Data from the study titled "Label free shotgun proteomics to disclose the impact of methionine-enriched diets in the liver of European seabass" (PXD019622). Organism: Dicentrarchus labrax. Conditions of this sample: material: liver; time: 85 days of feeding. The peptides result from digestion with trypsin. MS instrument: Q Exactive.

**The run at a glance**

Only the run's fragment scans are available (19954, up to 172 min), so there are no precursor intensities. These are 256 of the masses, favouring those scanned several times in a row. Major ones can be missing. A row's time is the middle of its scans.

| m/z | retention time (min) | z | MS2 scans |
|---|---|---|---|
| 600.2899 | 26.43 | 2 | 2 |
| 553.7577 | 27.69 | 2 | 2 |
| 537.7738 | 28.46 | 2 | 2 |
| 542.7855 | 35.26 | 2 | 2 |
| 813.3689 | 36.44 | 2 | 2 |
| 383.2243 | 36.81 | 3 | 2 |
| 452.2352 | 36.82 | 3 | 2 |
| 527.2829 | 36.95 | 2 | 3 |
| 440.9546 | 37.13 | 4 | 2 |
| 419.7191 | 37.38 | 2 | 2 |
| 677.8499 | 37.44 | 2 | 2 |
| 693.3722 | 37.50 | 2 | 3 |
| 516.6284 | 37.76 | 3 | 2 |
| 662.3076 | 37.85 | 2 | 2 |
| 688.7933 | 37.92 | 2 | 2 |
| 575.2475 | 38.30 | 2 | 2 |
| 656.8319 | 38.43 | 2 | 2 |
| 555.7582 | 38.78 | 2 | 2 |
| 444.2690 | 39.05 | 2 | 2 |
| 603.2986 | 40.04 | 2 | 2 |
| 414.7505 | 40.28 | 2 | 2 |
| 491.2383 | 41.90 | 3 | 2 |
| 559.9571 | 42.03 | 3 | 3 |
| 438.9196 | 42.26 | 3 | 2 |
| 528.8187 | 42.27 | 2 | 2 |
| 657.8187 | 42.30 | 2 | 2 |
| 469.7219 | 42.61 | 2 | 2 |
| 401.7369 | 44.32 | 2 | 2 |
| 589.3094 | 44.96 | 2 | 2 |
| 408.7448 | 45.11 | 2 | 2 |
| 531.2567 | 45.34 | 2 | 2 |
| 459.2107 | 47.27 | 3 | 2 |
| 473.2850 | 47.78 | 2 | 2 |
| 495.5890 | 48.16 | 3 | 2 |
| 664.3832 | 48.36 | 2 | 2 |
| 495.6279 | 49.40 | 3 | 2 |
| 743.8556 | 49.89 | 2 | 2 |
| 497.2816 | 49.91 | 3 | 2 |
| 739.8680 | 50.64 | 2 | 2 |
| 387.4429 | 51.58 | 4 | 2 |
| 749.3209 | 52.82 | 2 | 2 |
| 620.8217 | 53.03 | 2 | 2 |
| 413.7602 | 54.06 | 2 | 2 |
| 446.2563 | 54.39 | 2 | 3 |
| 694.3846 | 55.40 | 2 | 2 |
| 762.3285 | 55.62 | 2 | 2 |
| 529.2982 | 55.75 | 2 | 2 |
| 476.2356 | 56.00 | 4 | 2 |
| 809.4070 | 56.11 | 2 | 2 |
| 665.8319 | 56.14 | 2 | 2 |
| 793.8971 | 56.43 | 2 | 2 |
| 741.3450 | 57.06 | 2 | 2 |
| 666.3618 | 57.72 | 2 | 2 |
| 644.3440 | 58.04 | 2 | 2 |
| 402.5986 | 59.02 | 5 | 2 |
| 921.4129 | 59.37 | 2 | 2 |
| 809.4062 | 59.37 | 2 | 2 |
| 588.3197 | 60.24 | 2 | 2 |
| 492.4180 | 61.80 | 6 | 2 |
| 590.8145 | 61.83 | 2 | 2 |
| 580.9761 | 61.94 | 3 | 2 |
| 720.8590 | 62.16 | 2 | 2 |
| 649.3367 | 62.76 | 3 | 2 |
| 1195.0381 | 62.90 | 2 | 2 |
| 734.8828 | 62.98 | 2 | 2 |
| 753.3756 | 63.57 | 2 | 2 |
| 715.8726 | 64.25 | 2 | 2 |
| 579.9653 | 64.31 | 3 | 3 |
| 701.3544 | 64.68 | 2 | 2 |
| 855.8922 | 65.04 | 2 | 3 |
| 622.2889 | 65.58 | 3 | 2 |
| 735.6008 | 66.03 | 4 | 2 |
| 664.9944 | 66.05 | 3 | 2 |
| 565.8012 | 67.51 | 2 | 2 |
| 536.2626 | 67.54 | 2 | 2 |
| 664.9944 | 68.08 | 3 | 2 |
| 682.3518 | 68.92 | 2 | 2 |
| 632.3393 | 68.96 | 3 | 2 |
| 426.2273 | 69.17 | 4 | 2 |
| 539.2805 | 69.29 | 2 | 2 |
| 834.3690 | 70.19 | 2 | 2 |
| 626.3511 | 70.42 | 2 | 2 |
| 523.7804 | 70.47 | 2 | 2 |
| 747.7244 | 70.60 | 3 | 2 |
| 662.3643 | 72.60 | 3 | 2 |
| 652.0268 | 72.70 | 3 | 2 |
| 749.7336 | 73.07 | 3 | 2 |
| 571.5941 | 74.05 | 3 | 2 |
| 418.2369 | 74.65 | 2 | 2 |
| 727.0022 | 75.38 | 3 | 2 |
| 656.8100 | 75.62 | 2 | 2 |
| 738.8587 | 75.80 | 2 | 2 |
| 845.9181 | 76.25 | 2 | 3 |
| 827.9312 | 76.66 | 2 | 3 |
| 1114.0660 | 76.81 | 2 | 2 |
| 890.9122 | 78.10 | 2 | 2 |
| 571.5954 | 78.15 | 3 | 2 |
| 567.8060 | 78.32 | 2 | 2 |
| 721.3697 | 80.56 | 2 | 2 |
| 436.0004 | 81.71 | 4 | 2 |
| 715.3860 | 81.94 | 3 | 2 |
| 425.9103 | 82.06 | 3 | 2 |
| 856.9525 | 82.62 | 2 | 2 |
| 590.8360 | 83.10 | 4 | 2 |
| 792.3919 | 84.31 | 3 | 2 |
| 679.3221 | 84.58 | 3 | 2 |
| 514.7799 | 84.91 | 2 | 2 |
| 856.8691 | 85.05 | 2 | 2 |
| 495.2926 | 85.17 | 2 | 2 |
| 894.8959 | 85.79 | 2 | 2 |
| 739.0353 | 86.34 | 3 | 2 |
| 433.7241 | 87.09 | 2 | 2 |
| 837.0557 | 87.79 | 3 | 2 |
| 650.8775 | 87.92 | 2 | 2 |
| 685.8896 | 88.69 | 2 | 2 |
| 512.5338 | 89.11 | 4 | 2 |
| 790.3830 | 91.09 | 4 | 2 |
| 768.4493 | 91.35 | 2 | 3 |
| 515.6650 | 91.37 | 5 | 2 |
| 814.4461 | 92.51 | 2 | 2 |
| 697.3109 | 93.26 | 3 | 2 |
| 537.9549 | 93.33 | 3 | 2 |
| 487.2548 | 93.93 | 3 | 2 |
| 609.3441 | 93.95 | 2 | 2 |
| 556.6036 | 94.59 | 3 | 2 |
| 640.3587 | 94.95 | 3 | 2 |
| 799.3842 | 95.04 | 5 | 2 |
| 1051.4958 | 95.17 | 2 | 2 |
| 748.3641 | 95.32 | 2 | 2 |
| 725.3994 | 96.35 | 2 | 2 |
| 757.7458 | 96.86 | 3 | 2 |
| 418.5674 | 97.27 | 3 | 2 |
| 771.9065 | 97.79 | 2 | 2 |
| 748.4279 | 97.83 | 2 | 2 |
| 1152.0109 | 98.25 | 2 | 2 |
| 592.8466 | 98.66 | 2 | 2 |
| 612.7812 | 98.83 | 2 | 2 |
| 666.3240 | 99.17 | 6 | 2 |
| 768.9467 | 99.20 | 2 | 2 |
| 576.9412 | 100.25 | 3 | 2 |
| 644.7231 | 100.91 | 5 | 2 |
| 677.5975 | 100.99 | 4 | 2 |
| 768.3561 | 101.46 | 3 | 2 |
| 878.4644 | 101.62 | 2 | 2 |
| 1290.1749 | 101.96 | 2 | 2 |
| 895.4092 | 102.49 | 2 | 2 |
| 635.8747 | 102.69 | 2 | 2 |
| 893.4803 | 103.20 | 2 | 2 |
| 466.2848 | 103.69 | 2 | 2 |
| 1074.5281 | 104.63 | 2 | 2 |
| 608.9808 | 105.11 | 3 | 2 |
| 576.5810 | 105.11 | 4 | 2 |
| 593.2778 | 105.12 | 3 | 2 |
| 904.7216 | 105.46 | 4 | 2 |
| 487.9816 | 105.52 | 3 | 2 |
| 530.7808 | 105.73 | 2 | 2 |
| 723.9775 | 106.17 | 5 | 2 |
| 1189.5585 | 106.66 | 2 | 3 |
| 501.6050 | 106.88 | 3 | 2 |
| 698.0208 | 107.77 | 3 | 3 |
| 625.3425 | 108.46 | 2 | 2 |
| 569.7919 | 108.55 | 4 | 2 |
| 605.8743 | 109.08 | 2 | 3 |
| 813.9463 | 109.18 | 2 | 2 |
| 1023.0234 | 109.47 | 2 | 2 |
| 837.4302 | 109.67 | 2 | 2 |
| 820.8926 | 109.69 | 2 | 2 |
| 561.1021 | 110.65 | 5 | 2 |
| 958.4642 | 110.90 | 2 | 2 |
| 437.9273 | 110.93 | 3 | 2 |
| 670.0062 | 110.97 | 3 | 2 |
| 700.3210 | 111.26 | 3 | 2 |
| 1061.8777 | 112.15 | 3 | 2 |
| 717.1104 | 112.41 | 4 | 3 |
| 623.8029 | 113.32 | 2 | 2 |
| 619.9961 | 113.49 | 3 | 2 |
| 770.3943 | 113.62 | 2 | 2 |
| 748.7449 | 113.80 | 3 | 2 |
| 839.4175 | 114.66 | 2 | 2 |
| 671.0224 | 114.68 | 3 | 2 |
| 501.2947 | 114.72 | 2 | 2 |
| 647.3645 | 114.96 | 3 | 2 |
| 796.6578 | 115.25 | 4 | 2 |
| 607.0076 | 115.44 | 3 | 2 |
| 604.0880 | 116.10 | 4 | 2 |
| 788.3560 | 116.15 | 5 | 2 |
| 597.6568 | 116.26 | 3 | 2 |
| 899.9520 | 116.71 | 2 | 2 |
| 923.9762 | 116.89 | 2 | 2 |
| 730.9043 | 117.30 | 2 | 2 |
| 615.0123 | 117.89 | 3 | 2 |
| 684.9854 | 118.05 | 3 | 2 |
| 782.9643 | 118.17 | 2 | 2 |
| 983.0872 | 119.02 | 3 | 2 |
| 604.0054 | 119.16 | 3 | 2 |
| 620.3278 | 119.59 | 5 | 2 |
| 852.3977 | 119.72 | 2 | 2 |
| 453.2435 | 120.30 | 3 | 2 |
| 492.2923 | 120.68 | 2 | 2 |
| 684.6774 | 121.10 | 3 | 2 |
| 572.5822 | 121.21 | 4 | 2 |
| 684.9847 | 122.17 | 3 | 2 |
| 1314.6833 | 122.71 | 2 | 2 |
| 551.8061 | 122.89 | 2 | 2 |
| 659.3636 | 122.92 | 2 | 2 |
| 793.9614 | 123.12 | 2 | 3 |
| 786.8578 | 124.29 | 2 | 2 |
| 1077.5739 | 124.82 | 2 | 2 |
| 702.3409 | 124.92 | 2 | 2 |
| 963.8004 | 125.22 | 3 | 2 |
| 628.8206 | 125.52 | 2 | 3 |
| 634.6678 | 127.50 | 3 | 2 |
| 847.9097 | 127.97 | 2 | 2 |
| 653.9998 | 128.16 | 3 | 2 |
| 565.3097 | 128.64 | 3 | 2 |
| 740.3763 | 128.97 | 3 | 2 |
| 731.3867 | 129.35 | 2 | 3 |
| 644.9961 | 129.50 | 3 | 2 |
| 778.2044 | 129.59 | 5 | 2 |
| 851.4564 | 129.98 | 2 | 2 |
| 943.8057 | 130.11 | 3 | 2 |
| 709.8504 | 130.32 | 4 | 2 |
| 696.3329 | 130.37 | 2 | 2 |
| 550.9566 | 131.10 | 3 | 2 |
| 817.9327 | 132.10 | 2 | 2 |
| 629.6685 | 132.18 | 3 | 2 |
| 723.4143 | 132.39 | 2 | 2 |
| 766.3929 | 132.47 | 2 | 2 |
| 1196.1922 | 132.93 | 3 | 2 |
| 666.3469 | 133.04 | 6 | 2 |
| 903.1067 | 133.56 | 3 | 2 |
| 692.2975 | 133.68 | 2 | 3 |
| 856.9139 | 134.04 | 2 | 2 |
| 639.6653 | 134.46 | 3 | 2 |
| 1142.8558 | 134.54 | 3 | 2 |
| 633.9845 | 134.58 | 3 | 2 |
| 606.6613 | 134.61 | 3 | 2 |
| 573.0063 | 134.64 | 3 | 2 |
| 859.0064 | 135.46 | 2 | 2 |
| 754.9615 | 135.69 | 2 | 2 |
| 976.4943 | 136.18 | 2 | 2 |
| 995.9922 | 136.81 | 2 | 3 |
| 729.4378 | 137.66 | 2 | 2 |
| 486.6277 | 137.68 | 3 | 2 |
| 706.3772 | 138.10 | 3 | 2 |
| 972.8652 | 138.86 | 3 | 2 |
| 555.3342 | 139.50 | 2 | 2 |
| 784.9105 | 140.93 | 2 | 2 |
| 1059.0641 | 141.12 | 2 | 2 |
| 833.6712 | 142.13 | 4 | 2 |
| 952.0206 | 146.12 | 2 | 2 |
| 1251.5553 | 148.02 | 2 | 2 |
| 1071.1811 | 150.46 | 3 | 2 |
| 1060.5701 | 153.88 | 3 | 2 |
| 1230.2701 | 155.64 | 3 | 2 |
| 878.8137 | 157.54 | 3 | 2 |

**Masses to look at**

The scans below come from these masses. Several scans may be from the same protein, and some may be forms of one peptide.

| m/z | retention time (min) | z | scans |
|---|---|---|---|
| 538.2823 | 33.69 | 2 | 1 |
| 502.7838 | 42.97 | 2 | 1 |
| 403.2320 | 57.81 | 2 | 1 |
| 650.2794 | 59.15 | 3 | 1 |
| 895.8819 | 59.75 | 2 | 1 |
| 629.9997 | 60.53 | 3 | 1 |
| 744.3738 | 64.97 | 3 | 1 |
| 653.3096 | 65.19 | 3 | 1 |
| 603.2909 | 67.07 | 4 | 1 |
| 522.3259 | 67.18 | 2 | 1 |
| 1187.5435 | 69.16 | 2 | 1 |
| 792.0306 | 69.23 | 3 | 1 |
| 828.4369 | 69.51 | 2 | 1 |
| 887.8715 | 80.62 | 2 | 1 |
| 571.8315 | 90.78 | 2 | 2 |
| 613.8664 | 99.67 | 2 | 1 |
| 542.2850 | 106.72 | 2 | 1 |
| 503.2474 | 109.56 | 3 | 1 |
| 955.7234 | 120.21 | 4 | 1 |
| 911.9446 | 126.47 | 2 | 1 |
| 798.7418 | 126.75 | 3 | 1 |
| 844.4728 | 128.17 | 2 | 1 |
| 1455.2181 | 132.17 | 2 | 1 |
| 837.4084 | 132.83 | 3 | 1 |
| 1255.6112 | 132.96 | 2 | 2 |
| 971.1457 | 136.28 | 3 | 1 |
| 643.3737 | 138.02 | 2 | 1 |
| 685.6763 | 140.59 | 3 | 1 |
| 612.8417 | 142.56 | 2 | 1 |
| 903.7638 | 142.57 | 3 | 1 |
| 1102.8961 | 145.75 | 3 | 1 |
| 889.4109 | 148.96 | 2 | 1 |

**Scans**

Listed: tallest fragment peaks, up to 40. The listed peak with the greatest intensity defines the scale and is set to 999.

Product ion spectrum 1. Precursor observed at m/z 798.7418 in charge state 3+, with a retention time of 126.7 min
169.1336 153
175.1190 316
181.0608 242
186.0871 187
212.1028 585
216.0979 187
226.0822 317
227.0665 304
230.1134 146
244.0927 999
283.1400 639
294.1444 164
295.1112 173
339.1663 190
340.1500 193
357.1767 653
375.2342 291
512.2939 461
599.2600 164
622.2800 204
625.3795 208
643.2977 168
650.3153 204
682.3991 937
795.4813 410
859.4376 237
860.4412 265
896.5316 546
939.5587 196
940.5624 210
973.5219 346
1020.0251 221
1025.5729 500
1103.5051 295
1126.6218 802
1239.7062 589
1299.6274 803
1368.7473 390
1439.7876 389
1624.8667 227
Explained peaks: 244.09 [b2], 682.40 [y6], 1126.62 [y10], 357.18 [b3], 283.14 [internal PNA], 1239.71 [y11], 212.10 [internal PN], 896.53 [y8], 1025.57 [y9], 512.29 [y4], 795.48 [y7], 1368.75 [y12], 1439.79 [y13], 226.08 [b2-H2O], 175.12 [y1], 227.07 [b2-NH3], 375.23 [y3], 1624.87 [y15], 625.38 [y5], 622.28 [b6-NH3], 340.15 [b3-NH3], 339.17 [b3-H2O], 216.10 [a2], 186.09 [internal NA], 599.26 [internal PNAMNA]
Candidate peptides:
- QDLPNAMNAAELTETLGLHSLR, very high, 99%
From: a variant or close relative of ADP-ribosylation factor (arf2b, A0A8P4G0C7)

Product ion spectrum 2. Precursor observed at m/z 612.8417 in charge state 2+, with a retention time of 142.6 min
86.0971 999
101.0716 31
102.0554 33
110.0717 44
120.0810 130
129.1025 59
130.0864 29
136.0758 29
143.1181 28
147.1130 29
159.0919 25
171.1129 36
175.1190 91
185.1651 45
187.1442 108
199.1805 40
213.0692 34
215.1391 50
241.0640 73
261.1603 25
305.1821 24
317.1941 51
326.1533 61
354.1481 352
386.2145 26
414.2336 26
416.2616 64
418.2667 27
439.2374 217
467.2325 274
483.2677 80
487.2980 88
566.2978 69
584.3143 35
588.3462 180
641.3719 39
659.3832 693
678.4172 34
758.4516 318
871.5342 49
Explained peaks: 86.10 [imm(L/I)], 659.38 [y7], 354.15 [b3], 758.45 [y8], 467.23 [b4], 439.24 [a4], 588.35 [y6], 175.12 [y1], 487.30 [y5], 241.06 [b2], 566.30 [b5], 416.26 [y4], 326.15 [a3], 317.19 [y3], 871.53 [y9], 641.37 [y7-H2O], 171.11 [internal VA], 213.07 [a2], 143.12 [internal VA-CO]
Candidate peptides:
- C[+39.9949]PILVATAVAAR, moderate, 75%
From: RNA helicase (ddx3xa, A0A8C4H6Q7), if the peptide is right

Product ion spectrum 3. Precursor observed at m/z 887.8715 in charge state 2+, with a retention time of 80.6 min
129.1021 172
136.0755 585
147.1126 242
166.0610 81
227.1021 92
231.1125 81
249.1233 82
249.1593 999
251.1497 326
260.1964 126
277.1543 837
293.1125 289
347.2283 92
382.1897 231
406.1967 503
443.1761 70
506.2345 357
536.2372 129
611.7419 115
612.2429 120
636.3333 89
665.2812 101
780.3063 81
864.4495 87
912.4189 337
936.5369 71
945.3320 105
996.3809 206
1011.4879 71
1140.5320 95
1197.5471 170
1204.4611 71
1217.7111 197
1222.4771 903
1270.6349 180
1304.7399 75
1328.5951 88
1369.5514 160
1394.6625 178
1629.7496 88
Explained peaks: 249.16 [a2], 1222.48 [y10], 277.15 [b2], 136.08 [imm(Y)], 406.20 [b3], 293.11 [internal YE], 147.11 [y1], 996.38 [y8], 129.10 [y1-H2O], 1369.55 [y11], 536.24 [y4], 612.24 [y10^2+i], 611.74 [y10^2], 665.28 [y5], 227.10 [internal PE], 780.31 [y6], 1204.46 [y10-H2O], 443.18 [internal PETD]
Candidate peptides:
- IYEFPETDDEEEMK, very high, 99%
From: Septin (LOC127358032, A0A8C4GPC4)

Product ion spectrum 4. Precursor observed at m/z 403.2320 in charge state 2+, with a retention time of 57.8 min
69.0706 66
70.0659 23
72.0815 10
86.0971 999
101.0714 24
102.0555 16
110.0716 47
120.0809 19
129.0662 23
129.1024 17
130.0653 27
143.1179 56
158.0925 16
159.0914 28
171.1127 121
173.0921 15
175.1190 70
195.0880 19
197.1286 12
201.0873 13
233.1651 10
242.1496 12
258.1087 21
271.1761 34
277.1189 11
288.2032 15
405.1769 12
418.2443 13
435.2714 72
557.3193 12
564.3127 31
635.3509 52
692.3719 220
Explained peaks: 86.10 [imm(L/I)], 692.37 [y6], 171.11 [b2], 435.27 [y3], 175.12 [y1], 143.12 [a2], 635.35 [y5], 271.18 [y2-NH3], 564.31 [y4], 101.07 [internal GA-CO], 129.07 [internal GA], 258.11 [internal GAE], 120.08 [imm(F)], 158.09 [y1-NH3], 102.06 [imm(E)], 288.20 [y2], 173.09 [internal AE-CO], 418.24 [y3-NH3], 201.09 [internal AE], 242.15 [b3], 405.18 [internal GAEF], 277.12 [internal EF]
Candidate peptides:
- IGAEFLR, very high, 99%
From: Aspartate aminotransferase (A0A8C4DXH3)

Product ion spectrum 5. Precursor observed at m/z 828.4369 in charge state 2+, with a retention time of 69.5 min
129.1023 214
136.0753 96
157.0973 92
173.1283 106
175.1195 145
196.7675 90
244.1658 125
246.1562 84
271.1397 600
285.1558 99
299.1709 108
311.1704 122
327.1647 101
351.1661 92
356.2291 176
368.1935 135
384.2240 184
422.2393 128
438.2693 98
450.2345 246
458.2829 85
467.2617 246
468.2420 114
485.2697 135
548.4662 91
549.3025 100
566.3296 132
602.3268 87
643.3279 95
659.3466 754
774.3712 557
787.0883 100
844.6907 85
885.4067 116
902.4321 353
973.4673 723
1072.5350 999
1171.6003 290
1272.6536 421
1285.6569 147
Explained peaks: 1072.54 [y10], 659.35 [y6], 973.47 [y9], 271.14 [b3], 774.37 [y7], 1272.65 [y12], 902.43 [y8], 1171.60 [y11], 467.26 [b5-H2O], 129.10 [a2], 384.22 [b4], 356.23 [a4], 175.12 [y1], 485.27 [b5], 566.33 [b6-H2O], 885.41 [y8-NH3], 468.24 [b5-NH3], 299.17 [internal VAQ], 285.16 [internal GNL], 157.10 [b2], 602.33 [y5], 246.16 [y2]
Candidate peptides:
- VGNLTVVAQDGENLAR, very high, 99%
From: Aspartate aminotransferase (A0A8C4DXH3)

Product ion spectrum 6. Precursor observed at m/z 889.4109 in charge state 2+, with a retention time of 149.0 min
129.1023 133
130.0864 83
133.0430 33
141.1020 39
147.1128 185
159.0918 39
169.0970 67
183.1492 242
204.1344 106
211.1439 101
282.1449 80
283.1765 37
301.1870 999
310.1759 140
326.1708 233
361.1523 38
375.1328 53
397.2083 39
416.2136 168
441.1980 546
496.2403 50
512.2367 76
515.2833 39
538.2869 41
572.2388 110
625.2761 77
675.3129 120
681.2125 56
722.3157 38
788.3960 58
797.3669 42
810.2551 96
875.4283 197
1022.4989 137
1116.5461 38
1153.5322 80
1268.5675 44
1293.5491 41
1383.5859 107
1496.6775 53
Explained peaks: 301.19 [y3], 441.20 [internal PLDD], 183.15 [internal PL-CO], 326.17 [internal PLD], 875.43 [y8], 147.11 [y1], 416.21 [y4], 1022.50 [y9], 129.10 [y1-H2O], 675.31 [y6], 572.24 [internal PLDDM], 1383.59 [y12], 204.13 [y2], 211.14 [internal PL], 130.09 [y1-NH3], 1153.53 [y10], 282.14 [b3], 169.10 [internal AP], 788.40 [y7], 375.13 [internal C[+57.0215]VD], 1496.68 [y13], 1268.57 [y11], 797.37 [y14^2], 515.28 [y5], 141.10 [internal AP-CO], 397.21 [internal APLD], 361.15 [internal SLC[+57.0215]], 283.18 [y3-H2O], 133.04 [imm(C(cam))]
Candidate peptides:
- [+42.0106]-AAPLDDMFSLC[+57.0215]VDPGK, very high, 99%
From: Protein-lysine N-trimethyltransferase SMYD5 (A0A8C4EJX1)

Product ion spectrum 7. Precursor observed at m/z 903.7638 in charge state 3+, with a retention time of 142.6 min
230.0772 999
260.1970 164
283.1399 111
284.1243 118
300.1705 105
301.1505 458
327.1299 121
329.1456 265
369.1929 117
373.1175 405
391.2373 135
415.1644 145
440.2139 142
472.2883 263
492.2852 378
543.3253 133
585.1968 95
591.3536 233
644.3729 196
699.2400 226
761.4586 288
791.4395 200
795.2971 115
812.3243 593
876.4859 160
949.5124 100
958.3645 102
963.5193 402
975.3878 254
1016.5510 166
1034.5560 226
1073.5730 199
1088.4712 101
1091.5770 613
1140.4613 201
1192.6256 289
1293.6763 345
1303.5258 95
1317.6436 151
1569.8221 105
Explained peaks: 230.08 [b3], 1091.58 [y11], 301.15 [a4], 373.12 [internal PC[+57.0215]D], 963.52 [y9], 492.29 [y4], 1293.68 [y13], 1192.63 [y12], 761.46 [y7], 329.15 [b4], 591.35 [y5], 699.24 [internal PC[+57.0215]DPDN], 1034.56 [y10], 1140.46 [b11], 1073.57 [y11-H2O], 1016.55 [y10-H2O], 260.20 [y2], 876.49 [y8], 440.21 [internal PDNI], 391.24 [y3], 327.13 [internal PDN], 1569.82 [y15], 585.20 [internal PC[+57.0215]DPD], 1303.53 [b12]
Candidate peptides:
- DGGVPC[+57.0215]DPDNIYLTTGASDGIVTMLK, very high, 99%
From: alanine transaminase (gpt, A0A8C4HGV0)

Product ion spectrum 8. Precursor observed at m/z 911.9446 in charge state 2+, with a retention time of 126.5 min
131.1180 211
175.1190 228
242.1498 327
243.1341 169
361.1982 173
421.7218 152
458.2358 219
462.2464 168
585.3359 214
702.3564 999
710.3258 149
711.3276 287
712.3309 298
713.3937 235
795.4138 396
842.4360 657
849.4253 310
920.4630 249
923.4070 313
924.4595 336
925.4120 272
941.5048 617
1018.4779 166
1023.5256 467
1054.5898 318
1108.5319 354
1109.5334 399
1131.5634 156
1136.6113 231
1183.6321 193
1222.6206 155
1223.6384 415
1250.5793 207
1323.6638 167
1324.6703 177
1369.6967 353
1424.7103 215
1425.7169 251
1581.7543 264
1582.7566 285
Explained peaks: 1023.53 [y8], 1223.64 [y10], 795.41 [y6], 924.46 [y7], 242.15 [b2], 1582.76 [y13+i], 1581.75 [y13], 1136.61 [y9], 175.12 [y1], 361.20 [y2], 462.25 [y3]
Candidate peptides:
- LQNDESLVEGYLTWR, high, 90%
From: Motile sperm domain containing 2 (mospd2, A0A8C4IR81)

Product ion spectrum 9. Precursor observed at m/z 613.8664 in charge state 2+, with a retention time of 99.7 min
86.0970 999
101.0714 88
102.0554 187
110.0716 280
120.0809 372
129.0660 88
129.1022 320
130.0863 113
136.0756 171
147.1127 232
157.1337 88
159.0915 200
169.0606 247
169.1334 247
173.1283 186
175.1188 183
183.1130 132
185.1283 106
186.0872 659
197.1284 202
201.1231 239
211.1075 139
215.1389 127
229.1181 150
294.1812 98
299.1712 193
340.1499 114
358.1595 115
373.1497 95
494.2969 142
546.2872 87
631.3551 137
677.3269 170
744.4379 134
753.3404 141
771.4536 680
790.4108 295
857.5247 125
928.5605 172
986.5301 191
Explained peaks: 86.10 [imm(L/I)], 186.09 [b2], 120.08 [imm(F)], 129.10 [y1-H2O], 110.07 [imm(H)], 169.06 [b2-NH3], 201.12 [internal SL], 147.11 [y1], 299.17 [b3], 173.13 [internal SL-CO], 928.56 [y8], 494.30 [y4], 631.36 [y5], 744.44 [y6], 183.11 [internal SL-H2O], 857.52 [y7], 130.09 [y1-NH3], 185.13 [internal LA], 294.18 [y2], 157.13 [internal LA-CO], 101.07 [imm(Q)]
Candidate peptides:
- GQLALLHSLFK, very high, 99%
From: Protein-lysine N-trimethyltransferase SMYD5 (A0A8C4EJX1)
Probably mixed in: LEPVIMELER/2 at m/z 614.83, with 175.12 [y1], 546.29 [y4], 677.33 [y5], 790.41 [y6], 986.53 [y8]

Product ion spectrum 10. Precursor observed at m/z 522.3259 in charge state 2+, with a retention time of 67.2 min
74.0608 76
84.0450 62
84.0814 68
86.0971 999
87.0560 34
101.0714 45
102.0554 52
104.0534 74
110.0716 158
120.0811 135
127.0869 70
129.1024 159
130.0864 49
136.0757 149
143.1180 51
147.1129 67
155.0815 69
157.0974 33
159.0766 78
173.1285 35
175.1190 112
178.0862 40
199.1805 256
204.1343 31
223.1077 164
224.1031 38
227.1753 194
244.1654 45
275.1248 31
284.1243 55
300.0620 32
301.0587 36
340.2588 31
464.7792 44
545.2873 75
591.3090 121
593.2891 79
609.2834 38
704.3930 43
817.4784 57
Explained peaks: 86.10 [imm(L/I)], 199.18 [a2], 227.18 [b2], 129.10 [y1-H2O], 591.31 [y7], 84.08 [imm(K-NH3)], 147.11 [y1], 817.48 [y9], 130.09 [y1-NH3], 704.39 [y8], 157.10 [internal GV], 340.26 [b3], 204.13 [y2]
Candidate peptides:
- IILIGSSGVGK, very high, 99%
From: Ras-related protein Rab-7b (RAB7A, E6ZFQ8)

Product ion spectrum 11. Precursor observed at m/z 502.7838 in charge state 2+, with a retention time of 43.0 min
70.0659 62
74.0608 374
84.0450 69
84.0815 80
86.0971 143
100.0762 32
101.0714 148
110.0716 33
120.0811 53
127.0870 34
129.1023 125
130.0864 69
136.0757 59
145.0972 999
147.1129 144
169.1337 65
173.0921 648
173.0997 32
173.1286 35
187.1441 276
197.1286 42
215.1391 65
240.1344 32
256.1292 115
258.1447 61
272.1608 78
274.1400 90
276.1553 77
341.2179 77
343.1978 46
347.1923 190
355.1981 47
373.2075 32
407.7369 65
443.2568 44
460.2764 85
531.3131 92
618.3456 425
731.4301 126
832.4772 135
Explained peaks: 145.10 [a2], 173.09 [b2], 618.35 [y6], 74.06 [a1], 187.14 [internal TL-CO], 347.19 [y3], 147.11 [y1], 86.10 [imm(L/I)], 832.48 [y8], 731.43 [y7], 129.10 [y1-H2O], 256.13 [b3-H2O], 531.31 [y5], 274.14 [b3], 460.28 [y4], 84.08 [imm(K-NH3)], 272.16 [internal LSA], 276.16 [y2], 130.09 [y1-NH3], 84.05 [imm(E-H2O)], 215.14 [internal TL], 407.74 [y8-H2O^2], 258.14 [y2-H2O], 343.20 [internal SALA], 197.13 [internal TL-H2O], 373.21 [internal ATLS]
Candidate peptides:
- TATLSALAEK, very high, 99%
From: alanine transaminase (gpt, A0A8C4HGV0)

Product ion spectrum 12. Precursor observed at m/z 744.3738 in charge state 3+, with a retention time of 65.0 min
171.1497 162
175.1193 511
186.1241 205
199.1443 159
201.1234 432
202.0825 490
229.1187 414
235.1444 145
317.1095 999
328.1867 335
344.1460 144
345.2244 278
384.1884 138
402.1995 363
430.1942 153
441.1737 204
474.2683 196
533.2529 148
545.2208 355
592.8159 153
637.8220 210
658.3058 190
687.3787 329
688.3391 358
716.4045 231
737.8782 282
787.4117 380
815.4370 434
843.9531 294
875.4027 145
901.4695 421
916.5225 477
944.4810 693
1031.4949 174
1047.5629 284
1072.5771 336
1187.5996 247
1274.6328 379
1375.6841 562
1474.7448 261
Explained peaks: 317.11 [b4], 944.48 [y8], 1375.68 [y12], 175.12 [y1], 202.08 [b3], 815.44 [y7], 201.12 [internal VT], 901.47 [y16^2], 229.12 [internal DI], 787.41 [y14^2], 1274.63 [y11], 402.20 [a5], 688.34 [y12^2], 545.22 [b6], 1072.58 [y9], 328.19 [internal DIV], 687.38 [y6], 843.95 [y15^2], 737.88 [y13^2], 345.22 [y3], 1474.74 [y13], 1187.60 [y10], 637.82 [y11^2], 474.27 [y4], 658.31 [b7], 171.15 [internal VV-CO], 199.14 [internal VV], 430.19 [b5], 344.15 [internal DID]
Candidate peptides:
- SGGDIDIVVTSDKEQNVEAVR, very high, 99%
From: Non-canonical purine NTP phosphatase/PRRC1 domain-containing protein (prrc1, A0A8P4GJ82)

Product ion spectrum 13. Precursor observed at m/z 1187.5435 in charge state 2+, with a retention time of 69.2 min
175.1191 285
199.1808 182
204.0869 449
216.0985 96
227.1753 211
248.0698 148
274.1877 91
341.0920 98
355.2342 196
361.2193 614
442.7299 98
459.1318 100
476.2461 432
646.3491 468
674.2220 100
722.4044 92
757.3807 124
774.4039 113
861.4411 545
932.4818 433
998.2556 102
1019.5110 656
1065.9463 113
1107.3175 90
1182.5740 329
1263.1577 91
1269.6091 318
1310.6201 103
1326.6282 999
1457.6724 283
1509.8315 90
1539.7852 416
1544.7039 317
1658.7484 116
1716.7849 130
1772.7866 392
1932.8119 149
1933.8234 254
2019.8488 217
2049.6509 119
Explained peaks: 1326.63 [y13], 1019.51 [y10], 361.22 [y3], 861.44 [y8], 646.35 [y6], 932.48 [y9], 476.25 [y4], 1772.79 [y18], 1182.57 [y11], 1269.61 [y12], 1544.70 [y15], 175.12 [y1], 1457.67 [y14], 1933.82 [y19+i], 2019.85 [y20], 227.18 [b2], 355.23 [b3], 199.18 [a2], 1932.81 [y19], 248.07 [internal SC[+57.0215]], 757.38 [y7-NH3], 1658.75 [y16], 1065.95 [y21-NH3^2], 774.40 [y7], 216.10 [internal QS], 274.19 [y2]
Candidate peptides:
- ILQSC[+57.0215]GGNSMGSYSASQGIDSVR, very high, 99%
From: alanine transaminase (gpt, A0A8C4HGV0)

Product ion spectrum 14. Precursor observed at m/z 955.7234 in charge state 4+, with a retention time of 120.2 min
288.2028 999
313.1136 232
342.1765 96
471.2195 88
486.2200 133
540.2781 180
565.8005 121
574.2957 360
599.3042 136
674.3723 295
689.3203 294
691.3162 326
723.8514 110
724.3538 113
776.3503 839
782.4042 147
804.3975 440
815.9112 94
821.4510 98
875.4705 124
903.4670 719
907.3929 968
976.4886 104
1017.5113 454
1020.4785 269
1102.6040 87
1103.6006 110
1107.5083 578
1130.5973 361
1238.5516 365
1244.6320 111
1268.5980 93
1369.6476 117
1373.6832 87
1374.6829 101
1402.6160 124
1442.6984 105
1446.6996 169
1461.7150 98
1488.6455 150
Explained peaks: none
Candidate peptides: unknown

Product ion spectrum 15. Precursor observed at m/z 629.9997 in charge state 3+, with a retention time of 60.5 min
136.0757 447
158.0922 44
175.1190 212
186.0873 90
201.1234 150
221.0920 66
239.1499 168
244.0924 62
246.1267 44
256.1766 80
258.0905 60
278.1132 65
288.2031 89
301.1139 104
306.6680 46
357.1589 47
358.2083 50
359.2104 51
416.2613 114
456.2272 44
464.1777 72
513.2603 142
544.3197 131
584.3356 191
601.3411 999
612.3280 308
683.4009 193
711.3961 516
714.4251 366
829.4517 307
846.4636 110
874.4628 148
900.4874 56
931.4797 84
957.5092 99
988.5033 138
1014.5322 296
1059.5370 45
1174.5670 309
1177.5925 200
Explained peaks: 601.34 [y5], 711.40 [b6], 136.08 [imm(Y)], 714.43 [y6], 1174.57 [b11], 612.33 [b5], 829.45 [y7], 1014.53 [y10], 175.12 [y1], 1177.59 [y11], 683.40 [a6], 584.34 [a5], 239.15 [b2-NH3], 874.46 [b7], 513.26 [b4], 988.50 [b9], 544.32 [y4], 416.26 [y3], 846.46 [a7], 301.11 [internal GGAD], 957.51 [y9], 186.09 [internal GQ], 288.20 [y2], 931.48 [b8], 256.18 [b2], 221.09 [internal YG], 278.11 [internal YGG], 244.09 [internal GAD], 258.09 [internal PC[+57.0215]], 900.49 [y8], 357.16 [internal PC[+57.0215]V], 306.67 [b5^2], 1059.54 [b10], 456.23 [internal PC[+57.0215]VV], 158.09 [y1-NH3]
Candidate peptides:
- VRPC[+57.0215]VVYGGADIGQQIR, very high, 99%
From: RNA helicase (ddx3xa, A0A8C4H6Q7)

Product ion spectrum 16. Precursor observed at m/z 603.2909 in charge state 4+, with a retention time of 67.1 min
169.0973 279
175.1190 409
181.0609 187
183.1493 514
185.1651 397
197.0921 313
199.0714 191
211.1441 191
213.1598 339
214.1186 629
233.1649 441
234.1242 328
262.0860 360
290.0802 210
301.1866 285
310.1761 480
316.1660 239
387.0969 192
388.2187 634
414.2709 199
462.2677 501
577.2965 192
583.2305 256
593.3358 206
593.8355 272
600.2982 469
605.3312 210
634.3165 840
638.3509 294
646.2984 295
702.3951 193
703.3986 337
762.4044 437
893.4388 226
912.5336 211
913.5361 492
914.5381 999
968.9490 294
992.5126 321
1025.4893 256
Explained peaks: 634.32 [y6], 214.12 [b2], 462.27 [y4], 762.40 [y7], 175.12 [y1], 197.09 [b2-NH3], 646.30 [y17^3], 968.95 [y17^2], 577.30 [y5]
Candidate peptides:
- VNFLEDSLRSEENDKGDTSVR, high, 90%
From: Motile sperm domain containing 2 (mospd2, A0A8C4IR81)

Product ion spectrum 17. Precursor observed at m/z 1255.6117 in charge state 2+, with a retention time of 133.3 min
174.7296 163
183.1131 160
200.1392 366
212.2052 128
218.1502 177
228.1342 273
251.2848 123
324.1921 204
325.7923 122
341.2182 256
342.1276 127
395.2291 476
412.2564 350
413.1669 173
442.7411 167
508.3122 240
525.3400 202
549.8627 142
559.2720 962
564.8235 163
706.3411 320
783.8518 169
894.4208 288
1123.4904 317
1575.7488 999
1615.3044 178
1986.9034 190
Explained peaks: 1575.75 [y14], 559.27 [y5], 395.23 [b4-NH3], 200.14 [a2], 412.26 [b4], 706.34 [y6], 1123.49 [y10], 894.42 [y8], 228.13 [b2], 341.22 [b3], 508.31 [b5-NH3], 324.19 [b3-NH3], 525.34 [b5], 218.15 [y2], 413.17 [internal PEDA], 342.13 [internal PED]
Candidate peptides:
- QVLALC[+57.0215]SYPELLNDSTFPEDAK, high, 90%
From: alanine transaminase (gpt, A0A8C4HGV0)

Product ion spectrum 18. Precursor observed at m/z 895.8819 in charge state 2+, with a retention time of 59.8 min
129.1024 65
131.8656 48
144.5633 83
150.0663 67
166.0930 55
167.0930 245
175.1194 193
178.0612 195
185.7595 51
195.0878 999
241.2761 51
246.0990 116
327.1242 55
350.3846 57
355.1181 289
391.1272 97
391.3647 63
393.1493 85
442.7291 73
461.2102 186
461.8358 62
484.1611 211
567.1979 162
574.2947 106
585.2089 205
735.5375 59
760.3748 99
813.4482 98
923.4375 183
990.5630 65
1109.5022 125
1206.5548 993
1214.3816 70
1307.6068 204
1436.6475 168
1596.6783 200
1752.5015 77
Explained peaks: 195.09 [b2], 1206.55 [y10], 355.12 [b3], 167.09 [a2], 484.16 [b4], 585.21 [b5], 1307.61 [y11], 1596.68 [y13], 175.12 [y1], 461.21 [y4], 923.44 [y7], 1436.65 [y12], 567.20 [b5-H2O], 1109.50 [y9], 574.29 [y5], 760.37 [y6], 391.13 [internal C[+57.0215]ET], 327.12 [a3]
Candidate peptides:
- GHC[+57.0215]ETPGEYWLGNDR, very high, 99%
From: Fibrinogen beta chain (fgb, A0A8C4DSN1)

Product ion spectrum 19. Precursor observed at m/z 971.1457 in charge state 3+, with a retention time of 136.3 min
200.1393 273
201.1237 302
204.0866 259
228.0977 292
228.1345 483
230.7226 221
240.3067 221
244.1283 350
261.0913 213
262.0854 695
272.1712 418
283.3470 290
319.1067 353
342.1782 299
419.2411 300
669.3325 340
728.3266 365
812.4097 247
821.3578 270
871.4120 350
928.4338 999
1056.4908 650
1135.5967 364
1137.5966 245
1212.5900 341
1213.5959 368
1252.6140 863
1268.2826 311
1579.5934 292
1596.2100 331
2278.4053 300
Explained peaks: 928.43 [y8], 1252.61 [y11], 1056.49 [y9], 272.17 [y2], 871.41 [y7], 669.33 [y5], 419.24 [y3]
Candidate peptides:
- LTEQVLN[+0.9840]TVQGISC[+57.0215]NPVQGAMYSFPR via the M+1 peak, very low, 35%
- LTEQVLNTVQGISC[+57.0215]N[+0.9840]PVQGAMYSFPR via the M+1 peak, very low, 25%
- LTEQVLNTVQGISC[+57.0215]NPVQGAMYSFPR via the M+2 peak, very low, 10%
- LTEQVLNTVQ[+0.9840]GISC[+57.0215]NPVQGAMYSFPR via the M+1 peak, very low, 10%
Deamidation and a 13C precursor both add about 1 Da.
From: alanine transaminase (gpt, A0A8C4HGV0), if the peptide is right

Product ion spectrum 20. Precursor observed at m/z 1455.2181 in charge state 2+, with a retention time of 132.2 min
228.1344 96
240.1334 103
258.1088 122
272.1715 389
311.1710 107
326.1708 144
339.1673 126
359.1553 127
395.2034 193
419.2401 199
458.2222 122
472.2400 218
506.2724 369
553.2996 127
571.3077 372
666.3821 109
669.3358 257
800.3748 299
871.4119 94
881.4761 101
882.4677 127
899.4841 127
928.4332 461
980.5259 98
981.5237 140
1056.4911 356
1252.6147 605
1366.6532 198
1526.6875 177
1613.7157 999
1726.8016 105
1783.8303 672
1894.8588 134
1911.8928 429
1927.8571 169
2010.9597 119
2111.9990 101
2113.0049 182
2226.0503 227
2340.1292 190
Explained peaks: 1613.72 [y14], 1783.83 [y16], 1252.61 [y11], 928.43 [y8], 1911.89 [y17], 272.17 [y2], 571.31 [b5], 506.27 [y4], 1056.49 [y9], 800.37 [y6], 669.34 [y5], 2226.05 [y20], 472.24 [b4], 419.24 [y3], 1366.65 [y12], 2113.00 [y19+i], 1526.69 [y13], 326.17 [b3-H2O], 981.52 [b9-NH3], 1894.86 [y17-NH3], 553.30 [b5-H2O], 359.16 [internal TEQ], 899.48 [b8], 458.22 [internal TEQV], 258.11 [internal EQ], 2010.96 [y18], 666.38 [b6-H2O], 311.17 [internal NPV], 1726.80 [y15], 881.48 [b8-H2O], 2112.00 [y19], 228.13 [internal QV], 871.41 [y7]
Candidate peptides:
- LTEQVLNTVQGISC[+57.0215]NPVQGAMYSFPR, very high, 99%
From: alanine transaminase (gpt, A0A8C4HGV0)

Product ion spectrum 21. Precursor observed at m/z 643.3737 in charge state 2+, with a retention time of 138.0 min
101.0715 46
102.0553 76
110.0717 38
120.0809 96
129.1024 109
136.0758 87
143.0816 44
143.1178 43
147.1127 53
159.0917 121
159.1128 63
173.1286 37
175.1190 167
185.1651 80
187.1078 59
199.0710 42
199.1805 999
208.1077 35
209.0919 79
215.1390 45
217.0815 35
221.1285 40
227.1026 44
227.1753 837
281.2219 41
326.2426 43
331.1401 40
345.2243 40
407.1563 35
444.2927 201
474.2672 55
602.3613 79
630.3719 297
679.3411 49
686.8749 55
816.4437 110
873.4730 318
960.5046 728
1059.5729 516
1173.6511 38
Explained peaks: 199.18 [a2], 227.18 [b2], 960.50 [y8], 1059.57 [y9], 873.47 [y7], 630.37 [y5], 444.29 [y4], 175.12 [y1], 159.09 [imm(W)], 816.44 [y6], 159.11 [internal VS-CO], 187.11 [internal VS], 326.24 [b3], 331.14 [internal SGW]
Candidate peptides:
- LLVSGWWGLVR, very high, 99%
From: Delta(14)-sterol reductase TM7SF2 (A0A8C4I4B1)

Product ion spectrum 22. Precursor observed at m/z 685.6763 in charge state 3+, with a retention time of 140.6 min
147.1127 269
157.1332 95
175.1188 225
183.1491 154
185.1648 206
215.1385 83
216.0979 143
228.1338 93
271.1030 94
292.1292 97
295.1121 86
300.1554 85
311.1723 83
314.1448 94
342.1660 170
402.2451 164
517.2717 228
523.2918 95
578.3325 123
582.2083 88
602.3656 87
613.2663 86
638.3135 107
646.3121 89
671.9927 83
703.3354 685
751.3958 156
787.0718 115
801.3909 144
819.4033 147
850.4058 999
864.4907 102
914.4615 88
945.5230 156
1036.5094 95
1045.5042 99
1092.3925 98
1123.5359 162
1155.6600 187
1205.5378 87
Explained peaks: 850.41 [y7], 703.34 [y6], 517.27 [y4], 175.12 [y1], 402.25 [y3], 1123.54 [y10], 819.40 [b8], 801.39 [b8-H2O], 638.31 [y17^3], 292.13 [internal YQ], 1036.51 [y9], 314.14 [b4], 228.13 [internal NI], 646.31 [y5], 215.14 [internal TL]
Candidate peptides:
- AANGIYQTLSSVFGEDNIR, very high, 99%
From: BRI3-binding protein (bri3bp, A0A8C4GU39)

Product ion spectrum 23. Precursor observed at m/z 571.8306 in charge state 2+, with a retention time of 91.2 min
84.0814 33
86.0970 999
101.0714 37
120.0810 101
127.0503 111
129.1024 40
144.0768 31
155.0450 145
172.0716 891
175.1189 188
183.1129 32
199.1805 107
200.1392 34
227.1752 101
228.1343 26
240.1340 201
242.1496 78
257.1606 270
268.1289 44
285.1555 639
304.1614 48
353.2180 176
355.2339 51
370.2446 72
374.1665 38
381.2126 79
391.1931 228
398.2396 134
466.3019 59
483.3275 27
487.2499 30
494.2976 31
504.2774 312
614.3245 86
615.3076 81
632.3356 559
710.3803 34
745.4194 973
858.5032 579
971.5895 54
Explained peaks: 86.10 [imm(L/I)], 745.42 [y6], 172.07 [b2], 285.16 [b3], 858.50 [y7], 632.34 [y5], 504.28 [y4], 257.16 [a3], 391.19 [y3], 175.12 [y1], 155.05 [b2-NH3], 398.24 [b4], 199.18 [internal IL-CO], 227.18 [internal IL], 614.32 [y5-H2O], 615.31 [y5-NH3], 381.21 [b4-NH3], 242.15 [internal LQ], 370.24 [a4], 971.59 [y8], 355.23 [internal LLQ], 304.16 [y2], 268.13 [b3-NH3], 374.17 [y3-NH3], 101.07 [imm(Q)], 200.14 [internal NI-CO], 144.08 [a2], 494.30 [b5-NH3], 487.25 [y4-NH3], 228.13 [internal NI]
Candidate peptides:
- GNILLQLSER, very high, 99%
From: 2-oxo-4-hydroxy-4-carboxy-5-ureidoimidazoline decarboxylase (PRHOXNB, E6ZIS3)

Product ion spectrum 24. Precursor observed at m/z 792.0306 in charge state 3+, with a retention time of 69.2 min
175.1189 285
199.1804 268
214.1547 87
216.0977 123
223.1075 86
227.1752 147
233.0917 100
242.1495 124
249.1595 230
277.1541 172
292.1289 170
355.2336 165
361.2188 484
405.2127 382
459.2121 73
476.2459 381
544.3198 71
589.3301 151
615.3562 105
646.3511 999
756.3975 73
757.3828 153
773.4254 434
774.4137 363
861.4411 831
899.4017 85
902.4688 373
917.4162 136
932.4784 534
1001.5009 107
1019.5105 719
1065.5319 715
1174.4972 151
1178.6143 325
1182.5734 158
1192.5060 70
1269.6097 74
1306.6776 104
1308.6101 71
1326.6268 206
The same neutral mass as scan 13, in a different charge state and at about the same time. Shared peaks include that scan's y6, y7, y8, y9, y10, y11, y12 and y13.
Explained peaks: 646.35 [y6], 861.44 [y8], 1019.51 [y10], 932.48 [y9], 361.22 [y3], 476.25 [y4], 774.41 [y7], 175.12 [y1], 199.18 [a2], 1326.63 [y13], 355.23 [b3], 1182.57 [y11], 757.38 [y7-NH3], 1174.50 [b12-H2O], 589.33 [y5], 227.18 [b2], 917.42 [b9], 242.15 [internal LQ], 216.10 [internal QS], 1001.50 [y10-H2O], 214.15 [internal LQ-CO], 899.40 [b9-H2O], 1269.61 [y12], 756.40 [y7-H2O], 1308.61 [y13-H2O], 1192.51 [b12]
Candidate peptides:
- ILQSC[+57.0215]GGNSMGSYSASQGIDSVR, very high, 99%
From: alanine transaminase (gpt, A0A8C4HGV0)

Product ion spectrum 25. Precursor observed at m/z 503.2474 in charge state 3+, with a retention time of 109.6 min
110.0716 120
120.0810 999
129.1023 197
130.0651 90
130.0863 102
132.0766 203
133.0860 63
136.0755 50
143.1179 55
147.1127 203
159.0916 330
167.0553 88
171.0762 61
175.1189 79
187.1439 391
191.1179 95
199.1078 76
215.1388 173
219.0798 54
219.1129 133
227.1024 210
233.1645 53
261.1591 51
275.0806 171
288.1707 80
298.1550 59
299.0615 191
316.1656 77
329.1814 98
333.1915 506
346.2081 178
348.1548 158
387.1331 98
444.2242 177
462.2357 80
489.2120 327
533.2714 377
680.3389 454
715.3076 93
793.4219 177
Explained peaks: 120.08 [imm(F)], 333.19 [y2], 680.34 [y5], 187.14 [a2], 533.27 [y4], 159.09 [imm(W)], 489.21 [b4], 227.10 [internal PE], 147.11 [y1], 129.10 [y1-H2O], 793.42 [y6], 444.22 [y3-H2O], 215.14 [b2], 275.08 [internal NC[+57.0215]], 348.15 [internal FAE], 219.11 [internal FA], 130.09 [y1-NH3], 387.13 [internal C[+57.0215]PE], 329.18 [b3], 191.12 [internal FA-CO], 715.31 [b6], 462.24 [y3], 316.17 [y2-NH3], 199.11 [internal PE-CO], 233.16 [internal LF-CO], 261.16 [internal LF]
Candidate peptides:
- TLNC[+57.0215]PELFAEWK, very high, 99%
From: Aspartate aminotransferase (A0A8C4DXH3)

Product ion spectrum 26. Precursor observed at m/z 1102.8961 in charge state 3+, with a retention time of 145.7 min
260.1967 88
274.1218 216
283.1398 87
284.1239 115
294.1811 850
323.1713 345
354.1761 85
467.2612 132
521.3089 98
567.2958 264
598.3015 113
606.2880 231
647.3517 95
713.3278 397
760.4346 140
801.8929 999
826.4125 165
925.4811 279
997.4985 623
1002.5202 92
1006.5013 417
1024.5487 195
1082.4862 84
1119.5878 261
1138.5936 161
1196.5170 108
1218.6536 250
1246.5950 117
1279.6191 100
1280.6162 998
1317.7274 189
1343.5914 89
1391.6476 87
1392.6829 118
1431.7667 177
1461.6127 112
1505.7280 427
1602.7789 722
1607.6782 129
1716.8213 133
Explained peaks: 801.89 [y14^2], 1280.62 [y11], 294.18 [internal PPV], 1602.78 [y14], 997.50 [y8], 1505.73 [y13], 323.17 [internal PPQ], 567.30 [b5], 606.29 [internal PPQPGE], 274.12 [b2], 1716.82 [y15], 467.26 [internal PGQAL], 284.12 [internal PGE], 598.30 [internal PGQALM], 1279.62 [b12], 521.31 [y4], 260.20 [y2], 1391.65 [y12-NH3], 283.14 [internal PGQ], 354.18 [internal PGQA]
Candidate peptides:
- LC[+57.0215]PPVPGQALMDLVVNPPQPGEPSYENFIK, high, 90%
From: alanine transaminase (gpt, A0A8C4HGV0)

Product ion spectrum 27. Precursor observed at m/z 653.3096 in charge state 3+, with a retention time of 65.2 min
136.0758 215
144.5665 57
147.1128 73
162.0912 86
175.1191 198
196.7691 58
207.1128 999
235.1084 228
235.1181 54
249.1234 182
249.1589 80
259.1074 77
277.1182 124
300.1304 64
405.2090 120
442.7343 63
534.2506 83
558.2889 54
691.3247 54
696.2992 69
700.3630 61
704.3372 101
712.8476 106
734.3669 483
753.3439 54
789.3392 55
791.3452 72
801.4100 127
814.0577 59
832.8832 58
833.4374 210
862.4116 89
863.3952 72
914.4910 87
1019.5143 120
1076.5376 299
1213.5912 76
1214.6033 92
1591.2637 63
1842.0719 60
Explained peaks: 207.11 [a2], 734.37 [y6], 1076.54 [y9], 235.11 [b2], 833.44 [y7], 175.12 [y1], 1019.51 [y8], 405.21 [y3], 712.85 [b13^2], 1214.60 [y10+i], 862.41 [y15^2], 534.25 [y4], 1213.59 [y10], 300.13 [internal ANN]
Candidate peptides:
- SFANNPNHGWVSLETER, very high, 99%
From: Fe2OG dioxygenase domain-containing protein (si:dkey-10o6.2, A0A8C4DT79)

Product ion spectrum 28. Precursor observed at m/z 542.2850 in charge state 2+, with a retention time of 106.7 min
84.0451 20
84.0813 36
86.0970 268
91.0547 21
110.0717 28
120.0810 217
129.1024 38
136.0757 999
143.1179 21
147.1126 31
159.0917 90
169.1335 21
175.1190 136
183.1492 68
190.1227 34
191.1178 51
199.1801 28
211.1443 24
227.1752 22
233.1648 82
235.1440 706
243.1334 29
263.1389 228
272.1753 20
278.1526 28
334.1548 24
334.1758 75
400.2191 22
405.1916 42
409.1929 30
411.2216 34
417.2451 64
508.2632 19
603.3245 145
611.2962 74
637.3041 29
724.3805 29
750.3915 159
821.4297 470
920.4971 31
Explained peaks: 136.08 [imm(Y)], 235.14 [a2], 821.43 [y6], 86.10 [imm(L/I)], 263.14 [b2], 120.08 [imm(F)], 750.39 [y5], 603.32 [y4], 175.12 [y1], 159.09 [imm(W)], 334.18 [b3], 417.25 [y3], 405.19 [internal AFW], 411.22 [y6^2], 920.50 [y7], 243.13 [internal LE], 334.15 [internal FW], 400.22 [y3-NH3], 84.05 [imm(E-H2O)]
Candidate peptides:
- YVAFWLER, very high, 99%
From: Motile sperm domain containing 2 (mospd2, A0A8C4IR81)

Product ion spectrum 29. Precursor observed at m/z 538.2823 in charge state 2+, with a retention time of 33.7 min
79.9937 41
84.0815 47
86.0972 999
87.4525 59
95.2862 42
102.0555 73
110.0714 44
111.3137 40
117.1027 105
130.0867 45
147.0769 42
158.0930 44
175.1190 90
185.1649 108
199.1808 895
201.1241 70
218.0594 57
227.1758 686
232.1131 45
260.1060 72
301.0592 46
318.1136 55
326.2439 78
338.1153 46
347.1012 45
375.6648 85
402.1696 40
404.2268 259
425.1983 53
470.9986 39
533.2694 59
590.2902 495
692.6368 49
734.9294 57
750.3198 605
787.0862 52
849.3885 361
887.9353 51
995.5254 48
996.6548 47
Explained peaks: 86.10 [imm(L/I)], 199.18 [a2], 227.18 [b2], 750.32 [y7], 590.29 [y6], 849.39 [y8], 404.23 [y4], 175.12 [y1], 375.66 [y7^2], 326.24 [b3], 102.06 [imm(E)], 260.11 [internal VC[+57.0215]], 533.27 [y5], 218.06 [internal C[+57.0215]G], 425.20 [y8^2], 347.10 [internal C[+57.0215]GE], 232.11 [internal VC[+57.0215]-CO], 158.09 [y1-NH3]
Candidate peptides:
- LLVC[+57.0215]GEGATR, very high, 99%
From: alanine transaminase (gpt, A0A8C4HGV0)

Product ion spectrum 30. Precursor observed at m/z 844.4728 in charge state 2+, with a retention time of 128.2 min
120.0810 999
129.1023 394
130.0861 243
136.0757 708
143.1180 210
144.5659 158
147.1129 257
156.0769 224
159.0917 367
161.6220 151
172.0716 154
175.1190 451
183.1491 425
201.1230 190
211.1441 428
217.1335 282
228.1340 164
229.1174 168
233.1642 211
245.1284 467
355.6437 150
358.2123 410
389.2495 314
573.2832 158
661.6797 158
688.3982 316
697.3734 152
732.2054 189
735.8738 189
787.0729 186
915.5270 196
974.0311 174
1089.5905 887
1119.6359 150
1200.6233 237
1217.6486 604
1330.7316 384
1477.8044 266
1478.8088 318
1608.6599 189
Explained peaks: 120.08 [imm(F)], 1089.59 [y10], 1217.65 [y11], 245.13 [internal PF], 175.12 [y1], 211.14 [b2], 183.15 [a2], 358.21 [b3], 1330.73 [y12], 1478.81 [y13+i], 688.40 [y6], 389.25 [y3], 217.13 [internal PF-CO], 1477.80 [y13], 1200.62 [y11-NH3], 915.53 [y8], 201.12 [internal LD-CO], 229.12 [internal LD], 228.13 [internal NL]
Candidate peptides:
- LPFLQSSNLALDTLR, very high, 99%
From: Proteasome maturation protein (POMP, E6ZIC3)

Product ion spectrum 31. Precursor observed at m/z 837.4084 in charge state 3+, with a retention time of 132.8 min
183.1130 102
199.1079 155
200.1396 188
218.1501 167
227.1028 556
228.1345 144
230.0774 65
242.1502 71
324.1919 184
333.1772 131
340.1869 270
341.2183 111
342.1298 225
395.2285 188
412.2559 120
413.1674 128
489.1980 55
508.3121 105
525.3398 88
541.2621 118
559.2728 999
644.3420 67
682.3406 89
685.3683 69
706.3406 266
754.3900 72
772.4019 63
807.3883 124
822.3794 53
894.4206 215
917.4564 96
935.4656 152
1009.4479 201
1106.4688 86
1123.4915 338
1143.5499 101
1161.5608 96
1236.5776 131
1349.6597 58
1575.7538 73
The same neutral mass as scan 17, at another charge. The peaks in common include that scan's b4, b5, y2, y5, y6, y8, y10 and y14.
Explained peaks: 559.27 [y5], 227.10 [internal PE], 1123.49 [y10], 340.19 [internal PEL], 706.34 [y6], 342.13 [internal PED], 894.42 [y8], 1009.45 [y9], 395.23 [b4-NH3], 200.14 [a2], 324.19 [b3-NH3], 218.15 [y2], 199.11 [internal PE-CO], 935.47 [b8], 228.13 [b2], 1236.58 [y11], 333.18 [y3], 413.17 [internal PEDA], 807.39 [y7], 412.26 [b4], 541.26 [y5-H2O], 341.22 [b3], 508.31 [b5-NH3], 1143.55 [b10-H2O], 1161.56 [b10], 917.46 [b8-H2O], 682.34 [internal PELLND], 525.34 [b5], 1106.47 [y10-NH3], 1575.75 [y14], 754.39 [b7-H2O], 685.37 [b6], 230.08 [internal ND], 772.40 [b7], 1349.66 [y12], 489.20 [internal FPED]
Candidate peptides:
- QVLALC[+57.0215]SYPELLNDSTFPEDAK, very high, 99%
From: alanine transaminase (gpt, A0A8C4HGV0)

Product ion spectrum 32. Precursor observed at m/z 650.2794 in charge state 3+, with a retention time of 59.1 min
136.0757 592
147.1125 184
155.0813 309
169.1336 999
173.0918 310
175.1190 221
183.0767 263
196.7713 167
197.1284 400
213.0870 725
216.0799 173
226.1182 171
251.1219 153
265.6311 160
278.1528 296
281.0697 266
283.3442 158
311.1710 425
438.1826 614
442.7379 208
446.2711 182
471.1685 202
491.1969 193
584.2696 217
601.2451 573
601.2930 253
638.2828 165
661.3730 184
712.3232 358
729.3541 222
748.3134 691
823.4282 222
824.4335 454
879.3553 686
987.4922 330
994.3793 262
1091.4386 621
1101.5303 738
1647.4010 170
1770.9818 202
Explained peaks: 213.09 [internal PD], 748.31 [y5], 879.36 [y6], 1091.44 [y8], 438.18 [y3], 136.08 [imm(Y)], 601.25 [y4], 712.32 [b7-H2O], 173.09 [a2], 278.15 [y2], 183.08 [b2-H2O], 994.38 [y7], 584.27 [b6-H2O], 471.17 [internal FYC[+57.0215]], 491.20 [internal PDMF], 147.11 [y1], 226.12 [internal QP]
Candidate peptides:
- EATDKGQQPDMFYC[+57.0215]MK, very high, 99%
From: alanine transaminase (gpt, A0A8C4HGV0)

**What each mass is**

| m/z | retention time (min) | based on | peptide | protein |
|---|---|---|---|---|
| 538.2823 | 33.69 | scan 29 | LLVC[+57.0215]GEGATR | gpt |
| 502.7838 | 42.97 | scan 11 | TATLSALAEK | gpt |
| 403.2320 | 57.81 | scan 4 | IGAEFLR | Aspartate aminotransferase (A0A8C4DXH3) |
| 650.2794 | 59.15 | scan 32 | EATDKGQQPDMFYC[+57.0215]MK | gpt |
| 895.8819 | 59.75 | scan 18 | GHC[+57.0215]ETPGEYWLGNDR | fgb |
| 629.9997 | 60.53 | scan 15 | VRPC[+57.0215]VVYGGADIGQQIR | ddx3xa |
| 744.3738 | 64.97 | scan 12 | SGGDIDIVVTSDKEQNVEAVR | prrc1 |
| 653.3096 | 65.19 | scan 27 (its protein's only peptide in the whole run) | SFANNPNHGWVSLETER | si:dkey-10o6.2 (rests on one peptide) |
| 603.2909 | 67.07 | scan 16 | VNFLEDSLRSEENDKGDTSVR | mospd2 |
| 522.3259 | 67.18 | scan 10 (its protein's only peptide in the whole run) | IILIGSSGVGK | RAB7A (rests on one peptide) |
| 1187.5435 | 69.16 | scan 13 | ILQSC[+57.0215]GGNSMGSYSASQGIDSVR | gpt |
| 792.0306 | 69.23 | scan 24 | ILQSC[+57.0215]GGNSMGSYSASQGIDSVR | gpt |
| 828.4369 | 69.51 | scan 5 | VGNLTVVAQDGENLAR | Aspartate aminotransferase (A0A8C4DXH3) |
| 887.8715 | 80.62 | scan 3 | IYEFPETDDEEEMK | Septin (A0A8C4GPC4) |
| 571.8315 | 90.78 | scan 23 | GNILLQLSER | PRHOXNB |
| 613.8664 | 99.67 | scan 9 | GQLALLHSLFK | Protein-lysine N-trimethyltransferase SMYD5 (A0A8C4EJX1) |
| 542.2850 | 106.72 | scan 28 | YVAFWLER | mospd2 |
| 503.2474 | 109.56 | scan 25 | TLNC[+57.0215]PELFAEWK | Aspartate aminotransferase (A0A8C4DXH3) |
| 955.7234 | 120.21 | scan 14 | unknown | - |
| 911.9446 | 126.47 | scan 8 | LQNDESLVEGYLTWR | mospd2 |
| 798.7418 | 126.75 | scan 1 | QDLPNAMNAAELTETLGLHSLR | a variant or close relative of arf2b |
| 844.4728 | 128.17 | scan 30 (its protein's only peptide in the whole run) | LPFLQSSNLALDTLR | POMP (rests on one peptide) |
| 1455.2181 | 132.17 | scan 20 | LTEQVLNTVQGISC[+57.0215]NPVQGAMYSFPR | gpt |
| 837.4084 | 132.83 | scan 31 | QVLALC[+57.0215]SYPELLNDSTFPEDAK | gpt |
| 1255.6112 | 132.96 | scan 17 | QVLALC[+57.0215]SYPELLNDSTFPEDAK | gpt |
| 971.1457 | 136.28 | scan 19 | LTEQVLN[+0.9840]TVQGISC[+57.0215]NPVQGAMYSFPR via the M+1 peak (only a guess) | gpt, if the peptide is right |
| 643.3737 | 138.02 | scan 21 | LLVSGWWGLVR | Delta(14)-sterol reductase TM7SF2 (A0A8C4I4B1) |
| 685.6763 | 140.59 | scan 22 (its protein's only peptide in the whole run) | AANGIYQTLSSVFGEDNIR | bri3bp (rests on one peptide) |
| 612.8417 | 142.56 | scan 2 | C[+39.9949]PILVATAVAAR (uncertain) | ddx3xa, if the peptide is right |
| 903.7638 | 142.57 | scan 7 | DGGVPC[+57.0215]DPDNIYLTTGASDGIVTMLK | gpt |
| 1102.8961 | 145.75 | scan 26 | LC[+57.0215]PPVPGQALMDLVVNPPQPGEPSYENFIK | gpt |
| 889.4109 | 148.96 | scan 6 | [+42.0106]-AAPLDDMFSLC[+57.0215]VDPGK | Protein-lysine N-trimethyltransferase SMYD5 (A0A8C4EJX1) |

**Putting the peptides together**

- Scans 4, 5 and 25: 3 peptides of Aspartate aminotransferase (A0A8C4DXH3). These scans cover residues 118-124, 253-268 and 295-306 of its 398 residues.
- Scans 6 and 9: 2 peptides of Protein-lysine N-trimethyltransferase SMYD5 (A0A8C4EJX1). These scans cover residues 2-17 and 214-224 of its 445 residues.
- Scans 7, 11, 13, 17, 20, 24, 26, 29, 31 and 32: 8 peptides of alanine transaminase (gpt, A0A8C4HGV0). These scans cover residues 162-183, 189-211, 222-257, 426-455, 457-466, 469-494 and 504-519 of its 573 residues. Scan 19 may belong here too.
- Scans 8, 16 and 28: 3 peptides of Motile sperm domain containing 2 (mospd2, A0A8C4IR81). These scans cover residues 44-58, 132-139 and 297-317 of its 524 residues.